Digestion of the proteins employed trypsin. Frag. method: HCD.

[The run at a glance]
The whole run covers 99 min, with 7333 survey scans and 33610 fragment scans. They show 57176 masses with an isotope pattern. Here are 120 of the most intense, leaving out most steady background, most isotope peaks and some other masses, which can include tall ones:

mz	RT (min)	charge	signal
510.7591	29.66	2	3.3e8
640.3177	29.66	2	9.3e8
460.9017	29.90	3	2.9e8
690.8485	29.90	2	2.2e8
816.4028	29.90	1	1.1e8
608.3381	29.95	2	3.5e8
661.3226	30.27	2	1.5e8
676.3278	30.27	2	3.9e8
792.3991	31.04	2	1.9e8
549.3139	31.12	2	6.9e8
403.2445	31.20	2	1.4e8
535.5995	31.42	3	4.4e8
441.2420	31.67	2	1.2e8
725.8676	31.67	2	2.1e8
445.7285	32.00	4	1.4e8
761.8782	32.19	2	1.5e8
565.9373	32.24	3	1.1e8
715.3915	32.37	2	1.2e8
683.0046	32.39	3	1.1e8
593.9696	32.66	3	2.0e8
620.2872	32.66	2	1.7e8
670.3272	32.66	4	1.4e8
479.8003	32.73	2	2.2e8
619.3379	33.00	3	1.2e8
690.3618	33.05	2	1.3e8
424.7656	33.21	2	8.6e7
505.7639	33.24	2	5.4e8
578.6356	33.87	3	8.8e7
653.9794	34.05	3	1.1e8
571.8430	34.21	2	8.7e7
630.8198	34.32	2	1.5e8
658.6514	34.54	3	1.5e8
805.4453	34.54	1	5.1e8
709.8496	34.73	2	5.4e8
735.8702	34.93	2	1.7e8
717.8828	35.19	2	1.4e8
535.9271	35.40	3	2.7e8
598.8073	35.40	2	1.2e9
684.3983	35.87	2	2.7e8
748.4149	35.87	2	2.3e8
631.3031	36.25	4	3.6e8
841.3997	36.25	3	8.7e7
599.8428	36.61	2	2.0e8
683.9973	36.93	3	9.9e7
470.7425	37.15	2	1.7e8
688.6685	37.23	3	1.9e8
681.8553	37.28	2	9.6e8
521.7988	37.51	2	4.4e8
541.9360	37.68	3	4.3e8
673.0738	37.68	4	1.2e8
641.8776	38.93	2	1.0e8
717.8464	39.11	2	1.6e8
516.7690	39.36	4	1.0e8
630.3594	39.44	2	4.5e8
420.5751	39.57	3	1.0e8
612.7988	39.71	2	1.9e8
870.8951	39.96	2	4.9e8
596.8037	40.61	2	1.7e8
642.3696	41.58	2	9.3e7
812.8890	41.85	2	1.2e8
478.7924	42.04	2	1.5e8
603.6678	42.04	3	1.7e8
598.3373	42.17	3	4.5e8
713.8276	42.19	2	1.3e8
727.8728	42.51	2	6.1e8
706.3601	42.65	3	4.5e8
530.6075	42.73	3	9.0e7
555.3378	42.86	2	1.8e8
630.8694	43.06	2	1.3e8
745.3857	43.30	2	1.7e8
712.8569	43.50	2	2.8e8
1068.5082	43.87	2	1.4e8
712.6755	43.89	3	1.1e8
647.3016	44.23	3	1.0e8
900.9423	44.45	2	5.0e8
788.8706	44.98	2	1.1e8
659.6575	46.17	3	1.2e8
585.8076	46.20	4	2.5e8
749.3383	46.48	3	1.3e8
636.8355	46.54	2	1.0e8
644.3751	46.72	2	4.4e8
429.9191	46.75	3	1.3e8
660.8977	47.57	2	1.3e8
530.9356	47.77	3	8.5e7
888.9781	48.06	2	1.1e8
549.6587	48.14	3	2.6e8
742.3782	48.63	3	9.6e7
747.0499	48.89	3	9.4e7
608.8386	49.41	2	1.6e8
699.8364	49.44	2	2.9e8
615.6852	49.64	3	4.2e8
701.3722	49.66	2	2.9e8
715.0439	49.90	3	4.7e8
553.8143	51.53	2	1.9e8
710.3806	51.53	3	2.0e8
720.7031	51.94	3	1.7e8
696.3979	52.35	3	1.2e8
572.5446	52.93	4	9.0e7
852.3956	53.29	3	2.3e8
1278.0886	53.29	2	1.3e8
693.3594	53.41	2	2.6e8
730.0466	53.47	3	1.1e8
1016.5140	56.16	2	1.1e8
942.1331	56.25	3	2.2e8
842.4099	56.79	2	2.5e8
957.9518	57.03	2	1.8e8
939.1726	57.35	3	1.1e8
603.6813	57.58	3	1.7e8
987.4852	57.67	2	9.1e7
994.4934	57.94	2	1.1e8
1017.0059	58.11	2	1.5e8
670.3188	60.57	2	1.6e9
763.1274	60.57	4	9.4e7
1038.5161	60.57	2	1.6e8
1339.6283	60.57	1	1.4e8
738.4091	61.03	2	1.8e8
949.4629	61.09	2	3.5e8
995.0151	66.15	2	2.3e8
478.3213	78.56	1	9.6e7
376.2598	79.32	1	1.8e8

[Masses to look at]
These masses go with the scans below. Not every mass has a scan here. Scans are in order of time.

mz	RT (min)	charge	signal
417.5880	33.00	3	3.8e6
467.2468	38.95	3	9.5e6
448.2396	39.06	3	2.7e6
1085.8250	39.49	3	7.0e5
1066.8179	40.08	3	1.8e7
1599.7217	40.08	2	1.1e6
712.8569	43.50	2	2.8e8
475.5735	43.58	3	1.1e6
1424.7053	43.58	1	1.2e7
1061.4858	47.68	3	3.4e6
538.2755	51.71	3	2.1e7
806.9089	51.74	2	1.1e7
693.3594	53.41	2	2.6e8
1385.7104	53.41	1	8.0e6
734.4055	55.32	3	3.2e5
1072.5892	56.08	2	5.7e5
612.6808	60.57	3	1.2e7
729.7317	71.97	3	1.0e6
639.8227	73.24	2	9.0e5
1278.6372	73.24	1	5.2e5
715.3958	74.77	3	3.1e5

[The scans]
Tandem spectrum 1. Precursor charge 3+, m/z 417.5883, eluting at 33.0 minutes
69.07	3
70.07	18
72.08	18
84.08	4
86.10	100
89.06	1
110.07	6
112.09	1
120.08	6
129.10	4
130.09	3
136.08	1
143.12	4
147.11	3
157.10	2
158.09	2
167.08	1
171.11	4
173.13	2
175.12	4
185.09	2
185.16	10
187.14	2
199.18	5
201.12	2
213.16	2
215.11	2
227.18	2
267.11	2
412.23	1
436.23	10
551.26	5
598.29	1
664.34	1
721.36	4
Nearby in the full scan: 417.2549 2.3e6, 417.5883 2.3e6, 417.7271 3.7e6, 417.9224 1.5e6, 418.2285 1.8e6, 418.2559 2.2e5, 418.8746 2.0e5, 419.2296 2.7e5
Putative peptide: LLLVTLGEHGAK
Match probability: 90%
Labelled peaks: 72.08 Imm-V, 84.08 Imm-K-NH3, 86.10 Imm-L/I, 110.07 Imm-H, 129.10 y1-H2O, 130.09 y1-NH3, 143.12 internal LG-CO, 147.11 y1, 171.11 internal LG, 185.16 internal LV-CO, 199.18 a2, 201.12 y2-NH3, 213.16 internal LV, 227.18 b2, 267.11 internal EH, 412.23 y4, 598.29 y6

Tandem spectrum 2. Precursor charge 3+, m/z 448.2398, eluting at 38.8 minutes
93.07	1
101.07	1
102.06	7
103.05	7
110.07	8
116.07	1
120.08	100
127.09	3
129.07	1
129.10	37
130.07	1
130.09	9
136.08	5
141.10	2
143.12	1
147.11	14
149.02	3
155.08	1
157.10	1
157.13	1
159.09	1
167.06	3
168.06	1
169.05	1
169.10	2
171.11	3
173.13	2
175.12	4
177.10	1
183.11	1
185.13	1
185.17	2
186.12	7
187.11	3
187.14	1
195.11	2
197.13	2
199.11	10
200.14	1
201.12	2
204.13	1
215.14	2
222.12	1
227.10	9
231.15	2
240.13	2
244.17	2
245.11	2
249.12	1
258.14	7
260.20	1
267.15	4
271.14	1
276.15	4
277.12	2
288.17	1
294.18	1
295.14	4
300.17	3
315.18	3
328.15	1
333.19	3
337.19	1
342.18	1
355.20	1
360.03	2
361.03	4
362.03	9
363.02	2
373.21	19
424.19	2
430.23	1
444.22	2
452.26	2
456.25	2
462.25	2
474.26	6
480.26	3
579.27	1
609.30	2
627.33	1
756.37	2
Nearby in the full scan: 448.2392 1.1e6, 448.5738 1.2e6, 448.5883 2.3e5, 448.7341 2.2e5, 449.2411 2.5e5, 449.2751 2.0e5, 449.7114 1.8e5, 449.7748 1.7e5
Putative peptide: FGKFFEITPEK
Match probability: 99%
Labelled peaks: 102.06 Imm-E, 120.08 Imm-F, 129.10 y1-H2O, 130.07 y2-NH3^2+, 130.09 y1-NH3, 147.11 y1, 171.11 internal TP-CO, 177.10 a2, 186.12 internal GK, 187.11 y3^2+, 187.14 internal IT-CO, 197.13 internal IT-H2O, 199.11 internal TP, 215.14 internal IT, 227.10 internal PE, 249.12 internal FE-CO, 258.14 y2-H2O, 267.15 internal FF-CO, 276.15 y2, 277.12 internal FE, 295.14 internal FF, 315.18 b3-H2O, 328.15 internal TPE, 333.19 b3, 355.20 y3-H2O, 373.21 y3, 424.19 internal FFE, 452.26 a4, 456.25 y4-H2O, 462.25 b4-H2O, 474.26 y4, 480.26 b4, 627.33 b5, 756.37 b6

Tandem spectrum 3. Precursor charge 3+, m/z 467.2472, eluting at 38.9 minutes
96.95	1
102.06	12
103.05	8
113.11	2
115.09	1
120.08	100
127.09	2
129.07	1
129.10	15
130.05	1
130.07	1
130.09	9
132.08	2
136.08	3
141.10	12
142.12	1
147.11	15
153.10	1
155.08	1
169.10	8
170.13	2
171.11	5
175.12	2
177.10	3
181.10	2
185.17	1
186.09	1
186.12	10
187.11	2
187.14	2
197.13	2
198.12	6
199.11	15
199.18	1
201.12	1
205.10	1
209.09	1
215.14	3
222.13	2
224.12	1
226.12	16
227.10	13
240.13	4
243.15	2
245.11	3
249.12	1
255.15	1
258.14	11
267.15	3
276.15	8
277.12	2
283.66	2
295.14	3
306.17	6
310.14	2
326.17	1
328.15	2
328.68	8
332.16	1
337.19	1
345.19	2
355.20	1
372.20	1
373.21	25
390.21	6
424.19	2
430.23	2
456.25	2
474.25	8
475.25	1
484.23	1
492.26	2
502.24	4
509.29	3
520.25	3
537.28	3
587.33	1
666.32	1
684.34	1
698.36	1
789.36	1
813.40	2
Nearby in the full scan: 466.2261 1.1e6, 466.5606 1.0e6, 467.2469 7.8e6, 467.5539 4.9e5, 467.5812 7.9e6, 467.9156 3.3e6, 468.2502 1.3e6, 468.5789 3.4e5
Putative peptide: FGK[Carbamidomethyl]FFEITPEK
Match probability: 50%
Alternatives: [Carbamidomethyl]-FGKFFEITPEK (25%); something unlisted (25%)
Localization is not certain.
Labelled peaks, taking the likeliest candidate: 102.06 Imm-E, 120.08 Imm-F, 129.10 y1-H2O, 130.09 y1-NH3, 147.11 y1, 171.11 internal TP-CO, 177.10 a2, 181.10 internal TP-H2O, 187.11 y3^2+, 187.14 internal IT-CO, 197.13 internal IT-H2O, 199.11 internal TP, 205.10 b2, 209.09 internal PE-H2O, 215.14 internal IT, 227.10 internal PE, 243.15 internal GK[Carbamidomethyl], 249.12 internal FE-CO, 258.14 y2-H2O, 267.15 internal FF-CO, 276.15 y2, 277.12 internal FE, 295.14 internal FF, 310.14 internal TPE-H2O, 328.15 internal TPE, 355.20 y3-H2O, 372.20 b3-H2O, 373.21 y3, 390.21 b3, 424.19 internal FFE, 456.25 y4-H2O, 474.25 y4, 509.29 a4, 520.25 b4-NH3, 537.28 b4, 587.33 y5, 684.34 b5, 698.36 y6-H2O, 813.40 b6

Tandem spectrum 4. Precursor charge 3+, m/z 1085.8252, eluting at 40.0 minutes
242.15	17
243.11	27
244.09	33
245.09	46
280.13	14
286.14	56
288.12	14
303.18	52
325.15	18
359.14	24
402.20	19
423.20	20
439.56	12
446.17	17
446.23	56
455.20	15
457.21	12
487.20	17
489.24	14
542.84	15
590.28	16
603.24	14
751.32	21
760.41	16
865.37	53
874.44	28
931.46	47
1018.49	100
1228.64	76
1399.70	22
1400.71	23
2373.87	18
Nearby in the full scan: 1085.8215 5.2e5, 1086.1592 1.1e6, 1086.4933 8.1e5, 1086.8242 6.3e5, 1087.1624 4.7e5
Putative peptide: [Carbamidomethyl]-KTDEYGNPM[Oxidation]NQVDQYGNPISGGGGLTGEAGR
Match probability: 20%
Alternatives: K[Carbamidomethyl]TDEYGNPM[Oxidation]NQVDQYGNPISGGGGLTGEAGR (15%); something unlisted (65%)
Localization is not certain.
Labelled peaks, taking the likeliest candidate: 243.11 internal NQ, 244.09 internal DQ, 245.09 internal PM[Oxidation], 288.12 internal TGE, 303.18 y3, 359.14 internal NPM[Oxidation], 402.20 b3, 457.21 internal NQVD, 487.20 internal PM[Oxidation]NQ, 489.24 y5, 590.28 y6, 603.24 b10-H2O^2+, 751.32 b6, 865.37 b7, 874.44 y10, 931.46 y11, 1018.49 y12, 1228.64 y14, 1399.70 y16, 1400.71 y16 iso1

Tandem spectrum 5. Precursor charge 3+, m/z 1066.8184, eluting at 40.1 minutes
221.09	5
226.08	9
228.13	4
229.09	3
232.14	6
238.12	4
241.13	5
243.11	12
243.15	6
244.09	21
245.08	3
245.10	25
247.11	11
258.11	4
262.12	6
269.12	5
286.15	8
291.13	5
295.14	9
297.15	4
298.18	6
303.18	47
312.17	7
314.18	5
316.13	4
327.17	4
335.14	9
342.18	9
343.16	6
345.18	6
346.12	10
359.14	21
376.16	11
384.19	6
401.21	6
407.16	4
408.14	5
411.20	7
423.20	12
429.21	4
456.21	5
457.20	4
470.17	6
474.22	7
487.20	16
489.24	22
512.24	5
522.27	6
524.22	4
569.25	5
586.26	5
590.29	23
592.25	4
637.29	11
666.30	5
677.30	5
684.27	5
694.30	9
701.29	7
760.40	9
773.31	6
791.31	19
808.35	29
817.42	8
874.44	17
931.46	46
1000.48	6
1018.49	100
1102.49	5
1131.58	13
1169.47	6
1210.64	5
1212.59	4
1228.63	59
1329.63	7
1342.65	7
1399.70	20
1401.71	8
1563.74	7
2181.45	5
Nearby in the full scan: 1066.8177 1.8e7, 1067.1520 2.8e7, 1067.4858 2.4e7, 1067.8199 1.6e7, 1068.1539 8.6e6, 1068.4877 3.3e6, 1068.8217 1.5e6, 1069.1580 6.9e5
Putative peptide: KTDEYGNPM[Oxidation]NQVDQYGNPISGGGGLTGEAGR
Match probability: 99%
Labelled peaks: 221.09 internal YG, 228.13 internal QV, 229.09 internal GGGG, 232.14 y2, 243.11 internal NQ, 244.09 internal DQ, 245.08 internal DE, 245.10 internal PM[Oxidation], 258.11 internal GEA, 269.12 internal GNP, 286.15 y3-NH3, 298.18 internal PIS, 303.18 y3, 327.17 b3-H2O, 335.14 internal YGN, 342.18 internal NQV, 343.16 internal QVD, 345.18 b3, 346.12 internal TDE, 359.14 internal NPM[Oxidation], 407.16 internal DQY, 408.14 internal DEY, 429.21 y10-NH3^2+, 456.21 b4-H2O, 457.20 internal NQVD, 474.22 b4, 487.20 internal PM[Oxidation]NQ, 489.24 y5, 586.26 internal PM[Oxidation]NQV, 590.29 y6, 637.29 b5, 694.30 b6, 701.29 internal PM[Oxidation]NQVD, 760.40 y8, 791.31 b7-NH3, 808.35 b7, 817.42 y9, 874.44 y10, 931.46 y11, 1000.48 y12-H2O, 1018.49 y12, 1102.49 b10-CH4SO, 1131.58 y13, 1228.63 y14, 1399.70 y16

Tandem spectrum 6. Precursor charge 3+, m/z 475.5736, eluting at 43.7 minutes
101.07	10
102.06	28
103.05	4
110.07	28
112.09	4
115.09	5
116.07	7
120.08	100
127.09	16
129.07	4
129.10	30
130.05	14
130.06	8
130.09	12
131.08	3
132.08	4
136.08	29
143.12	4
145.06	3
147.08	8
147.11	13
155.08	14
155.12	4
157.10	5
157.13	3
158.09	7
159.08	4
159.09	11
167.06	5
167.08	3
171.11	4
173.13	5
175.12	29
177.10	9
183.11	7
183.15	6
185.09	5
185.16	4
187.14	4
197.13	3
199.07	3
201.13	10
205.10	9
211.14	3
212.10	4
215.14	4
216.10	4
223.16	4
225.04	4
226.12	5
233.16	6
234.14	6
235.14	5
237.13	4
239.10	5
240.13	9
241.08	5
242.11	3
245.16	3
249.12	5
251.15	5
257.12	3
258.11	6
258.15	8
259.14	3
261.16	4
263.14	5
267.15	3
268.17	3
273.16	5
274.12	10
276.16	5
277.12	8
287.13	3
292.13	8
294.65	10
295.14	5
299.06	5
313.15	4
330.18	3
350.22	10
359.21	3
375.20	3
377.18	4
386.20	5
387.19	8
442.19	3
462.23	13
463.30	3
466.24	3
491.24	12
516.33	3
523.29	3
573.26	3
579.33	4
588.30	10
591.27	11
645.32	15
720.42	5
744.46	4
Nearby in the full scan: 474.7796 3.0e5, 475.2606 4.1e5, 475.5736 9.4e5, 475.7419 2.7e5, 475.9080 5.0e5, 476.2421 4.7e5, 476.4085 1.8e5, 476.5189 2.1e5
Putative peptide: FGSLFEVGPSQEK
Match probability: 99%
Labelled peaks: 101.07 Imm-Q, 102.06 Imm-E, 120.08 Imm-F, 129.10 y1-H2O, 130.09 y1-NH3, 147.11 y1, 177.10 a2, 205.10 b2, 242.11 internal GPS, 258.15 y2-H2O, 274.12 b3-H2O, 276.16 y2, 292.13 b3, 294.65 y5^2+, 313.15 internal PSQ, 386.20 y3-H2O, 442.19 internal PSQE, 491.24 y4, 588.30 y5, 645.32 y6

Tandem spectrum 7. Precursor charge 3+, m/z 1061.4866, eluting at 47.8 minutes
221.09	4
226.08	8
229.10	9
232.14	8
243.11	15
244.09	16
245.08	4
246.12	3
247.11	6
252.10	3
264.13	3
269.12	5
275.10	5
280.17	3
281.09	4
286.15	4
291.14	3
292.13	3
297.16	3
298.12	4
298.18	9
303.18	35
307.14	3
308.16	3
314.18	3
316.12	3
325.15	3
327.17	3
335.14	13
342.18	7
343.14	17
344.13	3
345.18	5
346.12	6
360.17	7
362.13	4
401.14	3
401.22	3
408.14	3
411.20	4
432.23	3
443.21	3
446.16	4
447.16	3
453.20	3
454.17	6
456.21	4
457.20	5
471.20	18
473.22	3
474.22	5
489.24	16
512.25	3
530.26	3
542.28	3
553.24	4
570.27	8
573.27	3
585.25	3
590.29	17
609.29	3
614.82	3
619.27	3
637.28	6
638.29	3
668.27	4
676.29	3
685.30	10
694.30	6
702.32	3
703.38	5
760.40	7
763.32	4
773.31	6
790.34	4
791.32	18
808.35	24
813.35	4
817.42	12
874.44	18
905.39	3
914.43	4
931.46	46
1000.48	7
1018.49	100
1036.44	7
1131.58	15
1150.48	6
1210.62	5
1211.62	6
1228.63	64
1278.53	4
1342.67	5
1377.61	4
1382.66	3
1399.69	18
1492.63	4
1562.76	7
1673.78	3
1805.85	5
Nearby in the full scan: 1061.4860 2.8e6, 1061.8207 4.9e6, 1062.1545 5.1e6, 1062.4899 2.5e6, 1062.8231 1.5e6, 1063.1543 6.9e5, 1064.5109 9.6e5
Relative to scan 5, the neutral mass is about 16.00 Da lighter. The peaks in common include that scan's y8, y9, y10, y11, y12, y13, y14 and y16.
Putative peptide: KTDEYGNPMNQVDQYGNPISGGGGLTGEAGR
Match probability: 99%
Labelled peaks: 221.09 internal YG, 229.10 b4-NH3^2+, 232.14 y2, 243.11 internal NQ, 244.09 internal DQ, 245.08 internal DE, 264.13 internal QY-CO, 269.12 internal GNP, 280.17 internal PIS-H2O, 286.15 y3-NH3, 292.13 internal QY, 298.18 internal PIS, 303.18 y3, 327.17 b3-H2O, 335.14 internal YGN, 342.18 internal NQV, 345.18 b3, 346.12 internal TDE, 408.14 internal DEY, 456.21 b4-H2O, 457.20 internal NQVD, 471.20 internal PMNQ, 473.22 internal MNQV, 474.22 b4, 489.24 y5, 570.27 internal PMNQV, 573.27 y6-NH3, 590.29 y6, 609.29 a5, 614.82 y14^2+, 619.27 b5-H2O, 637.28 b5, 676.29 b6-H2O, 685.30 internal PMNQVD, 694.30 b6, 760.40 y8, 790.34 b7-H2O, 791.32 b7-NH3, 808.35 b7, 817.42 y9, 874.44 y10, 905.39 b8, 914.43 y11-NH3, 931.46 y11, 1000.48 y12-H2O, 1018.49 y12, 1036.44 b9, 1131.58 y13, 1150.48 b10, 1210.62 y14-H2O, 1211.62 y14-H2O iso1, 1228.63 y14, 1278.53 b11, 1342.67 y15, 1377.61 b12, 1382.66 y16-NH3, 1399.69 y16, 1492.63 b13, 1562.76 y17, 1673.78 y18-NH3, 1805.85 y19

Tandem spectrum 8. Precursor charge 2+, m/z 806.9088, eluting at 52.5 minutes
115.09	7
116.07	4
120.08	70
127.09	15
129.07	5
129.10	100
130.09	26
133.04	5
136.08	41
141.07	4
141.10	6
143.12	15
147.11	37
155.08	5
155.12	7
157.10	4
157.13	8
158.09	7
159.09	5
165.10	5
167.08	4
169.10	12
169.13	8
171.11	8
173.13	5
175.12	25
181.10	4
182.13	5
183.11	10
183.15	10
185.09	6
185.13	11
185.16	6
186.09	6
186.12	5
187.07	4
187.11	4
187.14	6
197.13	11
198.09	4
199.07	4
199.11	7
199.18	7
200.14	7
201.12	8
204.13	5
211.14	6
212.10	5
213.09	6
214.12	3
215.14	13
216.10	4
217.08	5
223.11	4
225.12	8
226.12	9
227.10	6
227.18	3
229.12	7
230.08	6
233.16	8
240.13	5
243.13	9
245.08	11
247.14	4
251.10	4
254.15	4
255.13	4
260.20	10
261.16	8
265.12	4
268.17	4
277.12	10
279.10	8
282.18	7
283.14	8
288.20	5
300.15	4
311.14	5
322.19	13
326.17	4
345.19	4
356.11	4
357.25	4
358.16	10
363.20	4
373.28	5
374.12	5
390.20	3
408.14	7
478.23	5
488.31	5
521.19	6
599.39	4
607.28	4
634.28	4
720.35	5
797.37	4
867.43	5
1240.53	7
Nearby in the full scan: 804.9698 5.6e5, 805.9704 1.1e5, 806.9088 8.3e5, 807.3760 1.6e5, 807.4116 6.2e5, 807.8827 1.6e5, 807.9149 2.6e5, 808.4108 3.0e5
Putative peptide: KAYDELFEEDLLK
Match probability: 99%
Labelled peaks: 120.08 Imm-F, 129.10 y1-H2O, 130.09 y1-NH3, 136.08 Imm-Y, 147.11 y1, 182.13 b2-H2O, 183.11 b2-NH3, 200.14 b2, 260.20 y2, 345.19 b3-H2O, 356.11 internal EED-H2O, 358.16 internal DEL, 363.20 b3, 373.28 y3, 374.12 internal EED, 390.20 internal ELF, 408.14 internal YDE, 478.23 b4, 488.31 y4, 521.19 internal FEED, 607.28 b5, 720.35 b6, 867.43 b7, 1240.53 b10

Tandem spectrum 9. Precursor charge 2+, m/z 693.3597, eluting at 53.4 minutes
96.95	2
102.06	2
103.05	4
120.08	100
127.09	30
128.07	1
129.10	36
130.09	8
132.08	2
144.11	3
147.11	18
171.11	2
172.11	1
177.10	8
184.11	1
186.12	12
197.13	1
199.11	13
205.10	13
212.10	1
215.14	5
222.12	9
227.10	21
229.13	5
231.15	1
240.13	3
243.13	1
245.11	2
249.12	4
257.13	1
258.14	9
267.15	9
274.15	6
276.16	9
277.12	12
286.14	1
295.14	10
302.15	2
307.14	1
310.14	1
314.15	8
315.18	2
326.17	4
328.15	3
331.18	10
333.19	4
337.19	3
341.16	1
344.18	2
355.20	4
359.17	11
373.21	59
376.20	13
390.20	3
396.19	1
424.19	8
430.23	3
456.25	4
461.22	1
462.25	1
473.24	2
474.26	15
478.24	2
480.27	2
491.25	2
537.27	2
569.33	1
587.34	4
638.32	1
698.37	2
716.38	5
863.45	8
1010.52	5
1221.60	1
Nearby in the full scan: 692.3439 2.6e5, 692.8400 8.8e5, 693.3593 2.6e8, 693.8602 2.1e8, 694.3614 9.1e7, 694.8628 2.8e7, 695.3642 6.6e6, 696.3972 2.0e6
Against scan 2, this peptide measures about 43.01 Da heavier. Recurring here: scan 2's y1, y2, y3 and y4. Moved by the same mass: scan 2's b3 to 376.20.
Putative peptide: FGK[Carbamyl]FFEITPEK
Match probability: 90%
Labelled peaks: 102.06 Imm-E, 120.08 Imm-F, 129.10 y1-H2O, 130.09 y1-NH3, 147.11 y1, 171.11 internal TP-CO, 177.10 a2, 197.13 internal IT-H2O, 199.11 internal TP, 205.10 b2, 215.14 internal IT, 227.10 internal PE, 229.13 internal GK[Carbamyl], 243.13 internal EI, 249.12 internal FE-CO, 258.14 y2-H2O, 267.15 internal FF-CO, 276.16 y2, 277.12 internal FE, 295.14 internal FF, 310.14 internal TPE-H2O, 326.17 internal EIT-H2O, 328.15 internal TPE, 344.18 internal EIT, 355.20 y3-H2O, 359.17 b3-NH3, 373.21 y3, 376.20 b3, 390.20 internal FEI, 424.19 internal FFE, 456.25 y4-H2O, 474.26 y4, 491.25 internal FEIT, 537.27 internal FFEI, 569.33 y5-H2O, 587.34 y5, 698.37 y6-H2O, 716.38 y6, 863.45 y7, 1010.52 y8, 1221.60 b10-H2O

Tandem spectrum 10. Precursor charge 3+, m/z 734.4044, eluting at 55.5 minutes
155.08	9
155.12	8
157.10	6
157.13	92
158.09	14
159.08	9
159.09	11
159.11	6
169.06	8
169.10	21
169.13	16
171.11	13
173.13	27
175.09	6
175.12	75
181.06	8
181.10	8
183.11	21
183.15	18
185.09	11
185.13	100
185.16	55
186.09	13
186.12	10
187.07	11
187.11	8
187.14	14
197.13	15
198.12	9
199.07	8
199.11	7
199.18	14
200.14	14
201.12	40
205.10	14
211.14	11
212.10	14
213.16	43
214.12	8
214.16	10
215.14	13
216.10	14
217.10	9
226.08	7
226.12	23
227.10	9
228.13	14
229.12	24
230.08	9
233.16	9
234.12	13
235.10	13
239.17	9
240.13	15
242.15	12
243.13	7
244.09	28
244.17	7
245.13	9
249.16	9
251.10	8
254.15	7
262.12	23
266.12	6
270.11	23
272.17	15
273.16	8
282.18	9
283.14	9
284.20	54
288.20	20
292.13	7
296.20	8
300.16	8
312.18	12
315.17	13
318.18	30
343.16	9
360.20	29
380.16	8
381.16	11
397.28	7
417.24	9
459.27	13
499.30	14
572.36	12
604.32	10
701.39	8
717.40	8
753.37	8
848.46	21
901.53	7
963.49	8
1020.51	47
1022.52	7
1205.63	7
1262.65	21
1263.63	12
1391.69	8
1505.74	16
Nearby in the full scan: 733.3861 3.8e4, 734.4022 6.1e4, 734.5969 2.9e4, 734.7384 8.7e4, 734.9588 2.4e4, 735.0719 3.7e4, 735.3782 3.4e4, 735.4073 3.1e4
Putative peptide: AIVIVTVNEGK[Carbamidomethyl]GDFELVGQR
Match probability: 85%
Alternatives: something unlisted (15%)
Labelled peaks: 157.13 a2, 158.09 y1-NH3, 175.12 y1, 185.13 b2, 284.20 b3, 315.17 internal TVN, 343.16 internal VNE, 360.20 y3, 397.28 b4, 459.27 y4, 572.36 y5, 701.39 y6, 753.37 y13^2+, 848.46 y7, 963.49 y8, 1020.51 y9, 1205.63 y10, 1262.65 y11, 1391.69 y12, 1505.74 y13

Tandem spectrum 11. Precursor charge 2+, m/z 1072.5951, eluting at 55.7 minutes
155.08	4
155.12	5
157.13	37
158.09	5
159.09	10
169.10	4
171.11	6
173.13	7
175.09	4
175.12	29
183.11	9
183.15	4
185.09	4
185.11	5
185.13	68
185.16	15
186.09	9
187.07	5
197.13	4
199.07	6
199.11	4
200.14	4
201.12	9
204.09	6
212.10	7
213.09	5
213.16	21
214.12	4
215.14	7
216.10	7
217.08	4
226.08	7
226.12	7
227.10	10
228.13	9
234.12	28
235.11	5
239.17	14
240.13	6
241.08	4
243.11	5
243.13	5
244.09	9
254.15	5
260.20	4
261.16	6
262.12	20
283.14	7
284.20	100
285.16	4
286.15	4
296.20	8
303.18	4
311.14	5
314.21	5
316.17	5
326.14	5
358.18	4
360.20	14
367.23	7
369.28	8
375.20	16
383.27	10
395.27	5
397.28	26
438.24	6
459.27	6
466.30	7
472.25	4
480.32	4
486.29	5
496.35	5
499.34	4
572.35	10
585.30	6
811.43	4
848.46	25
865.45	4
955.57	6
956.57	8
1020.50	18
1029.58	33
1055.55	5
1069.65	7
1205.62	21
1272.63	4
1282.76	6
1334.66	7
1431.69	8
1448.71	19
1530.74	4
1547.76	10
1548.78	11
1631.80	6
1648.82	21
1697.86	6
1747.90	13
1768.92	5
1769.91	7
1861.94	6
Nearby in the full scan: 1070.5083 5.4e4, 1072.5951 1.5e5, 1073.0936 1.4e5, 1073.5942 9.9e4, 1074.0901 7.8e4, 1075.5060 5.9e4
Compared with scan 10, this peptide measures about 57.02 Da lighter. Recurring here: that scan's b3, b4, y1, y3, y4, y5, y7 and y9. Shifted by that mass: scan 10's y11 to 1205.62, y12 to 1334.66, y13 to 1448.71.
Putative peptide: AIVIVTVNEGKGDFELVGQR
Match probability: 90%
Labelled peaks: 157.13 a2, 158.09 y1-NH3, 173.13 internal VT-CO, 175.12 y1, 183.11 internal VT-H2O, 185.13 b2, 185.16 internal IV-CO, 186.09 internal GQ, 187.07 internal EG, 201.12 internal VT, 213.16 internal IV, 214.12 internal VN, 215.14 internal EL-CO, 216.10 internal NE-CO, 226.08 internal NE-H2O, 243.13 internal EL, 244.09 internal NE, 284.20 b3, 285.16 internal VGQ, 286.15 y2-NH3, 296.20 internal IVT-H2O, 303.18 y2, 314.21 internal IVT, 360.20 y3, 369.28 a4, 397.28 b4, 459.27 y4, 496.35 b5, 572.35 y5, 848.46 y7, 865.45 y16-H2O^2+, 1020.50 y9, 1205.62 y11, 1334.66 y12, 1431.69 y13-NH3, 1448.71 y13, 1530.74 y14-NH3, 1547.76 y14, 1631.80 y15-NH3, 1648.82 y15, 1747.90 y16

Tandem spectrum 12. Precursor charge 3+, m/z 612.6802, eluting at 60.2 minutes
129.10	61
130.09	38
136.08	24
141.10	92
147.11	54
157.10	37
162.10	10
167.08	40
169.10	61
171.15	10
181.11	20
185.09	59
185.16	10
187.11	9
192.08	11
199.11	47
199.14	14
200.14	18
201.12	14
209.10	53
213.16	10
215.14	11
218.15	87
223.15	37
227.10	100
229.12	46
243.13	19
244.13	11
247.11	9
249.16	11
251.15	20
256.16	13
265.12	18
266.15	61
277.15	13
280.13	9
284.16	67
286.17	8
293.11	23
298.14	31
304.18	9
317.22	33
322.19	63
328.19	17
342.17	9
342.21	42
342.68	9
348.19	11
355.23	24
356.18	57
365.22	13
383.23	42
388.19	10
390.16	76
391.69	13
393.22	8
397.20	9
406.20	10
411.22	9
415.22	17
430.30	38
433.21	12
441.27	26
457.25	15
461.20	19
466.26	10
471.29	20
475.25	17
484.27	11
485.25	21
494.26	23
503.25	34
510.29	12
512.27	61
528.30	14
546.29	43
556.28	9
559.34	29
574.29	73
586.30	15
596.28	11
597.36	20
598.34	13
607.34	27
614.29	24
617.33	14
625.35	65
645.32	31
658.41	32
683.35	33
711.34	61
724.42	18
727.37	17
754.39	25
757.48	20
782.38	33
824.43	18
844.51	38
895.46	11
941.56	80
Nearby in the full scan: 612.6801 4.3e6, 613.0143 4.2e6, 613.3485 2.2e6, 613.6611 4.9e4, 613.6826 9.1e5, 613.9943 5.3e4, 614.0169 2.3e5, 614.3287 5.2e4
Putative peptide: APEYLAHIPSVVELVAK
Match probability: 99%
Labelled peaks: 129.10 y1-H2O, 130.09 y1-NH3, 136.08 Imm-Y, 141.10 a2, 147.11 y1, 169.10 b2, 200.14 y2-H2O, 201.12 y2-NH3, 218.15 y2, 266.15 internal PSV-H2O, 280.13 b3-H2O, 284.16 internal PSV, 286.17 internal SVV, 298.14 b3, 317.22 y3, 322.19 internal LAH, 328.19 internal VVE, 348.19 internal YLA, 383.23 internal PSVV, 388.19 internal EYL-H2O, 390.16 internal PEY, 391.69 b7^2+, 406.20 internal EYL, 415.22 internal SVVE, 430.30 y4, 433.21 a4, 441.27 internal VVEL, 461.20 b4, 471.29 y9^2+, 485.25 internal YLAH, 503.25 internal PEYL, 512.27 internal PSVVE, 546.29 a5, 556.28 b5-H2O, 559.34 y5, 574.29 b5, 617.33 a6, 625.35 internal PSVVEL, 645.32 b6, 658.41 y6, 711.34 internal PEYLAH, 754.39 a7, 757.48 y7, 782.38 b7, 844.51 y8, 895.46 b8, 941.56 y9

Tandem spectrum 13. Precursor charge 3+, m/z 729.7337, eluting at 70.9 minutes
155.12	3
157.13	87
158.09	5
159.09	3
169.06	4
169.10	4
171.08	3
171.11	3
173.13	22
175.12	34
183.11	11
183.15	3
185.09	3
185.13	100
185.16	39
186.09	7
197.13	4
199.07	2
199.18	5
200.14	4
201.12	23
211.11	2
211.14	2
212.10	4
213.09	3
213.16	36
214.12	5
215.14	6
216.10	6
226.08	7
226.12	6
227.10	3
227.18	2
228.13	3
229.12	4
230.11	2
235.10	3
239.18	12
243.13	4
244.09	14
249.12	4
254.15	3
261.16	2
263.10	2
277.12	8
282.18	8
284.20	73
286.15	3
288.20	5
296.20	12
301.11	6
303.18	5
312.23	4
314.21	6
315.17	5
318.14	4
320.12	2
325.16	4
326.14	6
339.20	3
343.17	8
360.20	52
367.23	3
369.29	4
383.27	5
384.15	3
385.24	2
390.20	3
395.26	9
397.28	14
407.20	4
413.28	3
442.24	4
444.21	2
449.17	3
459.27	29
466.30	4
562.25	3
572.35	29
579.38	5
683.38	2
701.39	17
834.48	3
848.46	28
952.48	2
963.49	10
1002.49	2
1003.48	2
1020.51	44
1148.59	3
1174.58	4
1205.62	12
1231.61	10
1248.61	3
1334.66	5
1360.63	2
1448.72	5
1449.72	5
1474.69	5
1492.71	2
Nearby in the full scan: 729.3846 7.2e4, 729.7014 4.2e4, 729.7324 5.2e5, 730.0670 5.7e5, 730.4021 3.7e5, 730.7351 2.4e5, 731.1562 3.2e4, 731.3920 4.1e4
Putative peptide: not identified

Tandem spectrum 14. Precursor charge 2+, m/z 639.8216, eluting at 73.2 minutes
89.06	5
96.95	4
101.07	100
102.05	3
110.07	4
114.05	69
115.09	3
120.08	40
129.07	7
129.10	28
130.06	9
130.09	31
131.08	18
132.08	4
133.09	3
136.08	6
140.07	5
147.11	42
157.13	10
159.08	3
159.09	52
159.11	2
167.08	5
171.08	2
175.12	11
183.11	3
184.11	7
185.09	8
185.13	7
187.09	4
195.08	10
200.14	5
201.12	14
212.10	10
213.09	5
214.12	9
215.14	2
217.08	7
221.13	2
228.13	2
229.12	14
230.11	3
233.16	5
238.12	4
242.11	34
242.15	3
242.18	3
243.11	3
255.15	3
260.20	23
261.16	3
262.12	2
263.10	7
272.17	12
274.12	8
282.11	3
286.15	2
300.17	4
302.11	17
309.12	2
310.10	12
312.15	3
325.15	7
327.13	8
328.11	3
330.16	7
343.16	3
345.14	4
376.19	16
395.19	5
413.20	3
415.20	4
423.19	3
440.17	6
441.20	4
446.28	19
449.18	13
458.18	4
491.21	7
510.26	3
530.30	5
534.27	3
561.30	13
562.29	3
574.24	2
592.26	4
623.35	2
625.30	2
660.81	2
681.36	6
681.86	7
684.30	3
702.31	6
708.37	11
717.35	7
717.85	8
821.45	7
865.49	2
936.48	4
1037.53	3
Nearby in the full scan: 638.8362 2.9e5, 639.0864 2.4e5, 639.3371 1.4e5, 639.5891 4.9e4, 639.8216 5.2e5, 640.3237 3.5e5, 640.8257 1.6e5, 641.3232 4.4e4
Putative peptide: [Acetyl]-AQTDLFDWLK
Match probability: 99%
Labelled peaks: 101.07 Imm-Q, 114.05 b1, 120.08 Imm-F, 129.10 y1-H2O, 130.09 y1-NH3, 147.11 y1, 159.09 Imm-W, 214.12 a2, 242.11 b2, 242.18 y2-H2O, 260.20 y2, 312.15 internal TDL-H2O, 325.15 b3-H2O, 327.13 internal QTD-H2O, 330.16 internal TDL, 343.16 b3, 345.14 internal QTD, 376.19 internal DLF, 415.20 internal DWL, 446.28 y3, 449.18 internal FDW, 458.18 b4, 491.21 internal DLFD, 510.26 y8-H2O^2+, 561.30 y4, 708.37 y5, 821.45 y6, 936.48 y7, 1037.53 y8

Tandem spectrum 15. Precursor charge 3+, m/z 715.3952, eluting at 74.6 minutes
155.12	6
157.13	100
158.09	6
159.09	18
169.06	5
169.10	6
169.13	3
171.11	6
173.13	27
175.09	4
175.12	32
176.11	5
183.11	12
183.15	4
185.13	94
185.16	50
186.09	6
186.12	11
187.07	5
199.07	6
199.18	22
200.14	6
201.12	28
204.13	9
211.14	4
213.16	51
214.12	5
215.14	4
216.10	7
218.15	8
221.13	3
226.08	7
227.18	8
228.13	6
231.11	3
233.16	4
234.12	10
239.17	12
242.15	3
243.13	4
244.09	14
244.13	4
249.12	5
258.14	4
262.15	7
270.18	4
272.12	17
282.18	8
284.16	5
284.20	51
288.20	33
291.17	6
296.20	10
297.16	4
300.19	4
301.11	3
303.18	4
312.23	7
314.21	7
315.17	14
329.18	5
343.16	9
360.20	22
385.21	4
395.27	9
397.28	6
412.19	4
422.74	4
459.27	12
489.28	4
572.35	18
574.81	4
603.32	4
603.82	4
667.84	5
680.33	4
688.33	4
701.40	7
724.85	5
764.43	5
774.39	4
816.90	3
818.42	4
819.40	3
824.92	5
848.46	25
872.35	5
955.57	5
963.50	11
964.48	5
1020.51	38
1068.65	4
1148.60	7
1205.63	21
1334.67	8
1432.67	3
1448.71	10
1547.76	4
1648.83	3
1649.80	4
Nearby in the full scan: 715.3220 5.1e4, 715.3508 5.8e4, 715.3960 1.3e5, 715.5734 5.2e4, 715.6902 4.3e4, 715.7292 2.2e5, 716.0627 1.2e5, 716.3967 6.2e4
Same neutral mass as scan 11, at another charge, but 19 min later. Recurring here: that scan's y5, y7, y9, y11, y12, y13, y14 and y15.
Putative peptide: AIVIVTVNEGKGDFELVGQR
Match probability: 99%
Labelled peaks: 157.13 a2, 158.09 y1-NH3, 169.06 internal EG-H2O, 173.13 internal VT-CO, 175.12 y1, 183.11 internal VT-H2O, 185.13 b2, 185.16 internal IV-CO, 186.09 internal GQ, 186.12 internal GK, 187.07 internal EG, 201.12 internal VT, 213.16 internal IV, 214.12 internal VN, 215.14 internal EL-CO, 216.10 internal NE-CO, 226.08 internal NE-H2O, 243.13 internal EL, 244.09 internal NE, 270.18 internal LVG, 282.18 internal VTV-H2O, 284.20 b3, 296.20 internal IVT-H2O, 297.16 internal TVN-H2O, 300.19 internal VTV, 301.11 internal NEG, 303.18 y2, 312.23 internal VIV, 314.21 internal IVT, 315.17 internal TVN, 343.16 internal VNE, 360.20 y3, 397.28 b4, 459.27 y4, 572.35 y5, 574.81 y10^2+, 603.32 y11^2+, 603.82 y11^2+ iso1, 667.84 y12^2+, 701.40 y6, 724.85 y13^2+, 774.39 y14^2+, 824.92 y15^2+, 848.46 y7, 963.50 y8, 1020.51 y9, 1148.60 y10, 1205.63 y11, 1334.67 y12, 1448.71 y13, 1547.76 y14, 1648.83 y15

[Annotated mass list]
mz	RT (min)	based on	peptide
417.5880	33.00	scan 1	LLLVTLGEHGAK
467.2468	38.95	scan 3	FGK[Carbamidomethyl]FFEITPEK (only a guess)
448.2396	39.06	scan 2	FGKFFEITPEK
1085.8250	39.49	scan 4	[Carbamidomethyl]-KTDEYGNPM[Oxidation]NQVDQYGNPISGGGGLTGEAGR (only a guess)
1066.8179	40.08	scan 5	KTDEYGNPM[Oxidation]NQVDQYGNPISGGGGLTGEAGR
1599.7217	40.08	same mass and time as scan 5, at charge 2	KTDEYGNPM[Oxidation]NQVDQYGNPISGGGGLTGEAGR
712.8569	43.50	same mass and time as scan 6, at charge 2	FGSLFEVGPSQEK
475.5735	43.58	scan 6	FGSLFEVGPSQEK
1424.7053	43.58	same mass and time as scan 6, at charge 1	FGSLFEVGPSQEK
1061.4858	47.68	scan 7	KTDEYGNPMNQVDQYGNPISGGGGLTGEAGR
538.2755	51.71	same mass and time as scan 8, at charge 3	KAYDELFEEDLLK
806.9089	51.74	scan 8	KAYDELFEEDLLK
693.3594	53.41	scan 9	FGK[Carbamyl]FFEITPEK
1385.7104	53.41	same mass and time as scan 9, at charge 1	FGK[Carbamyl]FFEITPEK
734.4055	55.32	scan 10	AIVIVTVNEGK[Carbamidomethyl]GDFELVGQR
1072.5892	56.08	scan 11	AIVIVTVNEGKGDFELVGQR
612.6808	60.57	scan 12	APEYLAHIPSVVELVAK
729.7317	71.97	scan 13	unknown
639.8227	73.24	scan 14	[Acetyl]-AQTDLFDWLK
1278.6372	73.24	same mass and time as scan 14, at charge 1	[Acetyl]-AQTDLFDWLK
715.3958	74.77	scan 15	AIVIVTVNEGKGDFELVGQR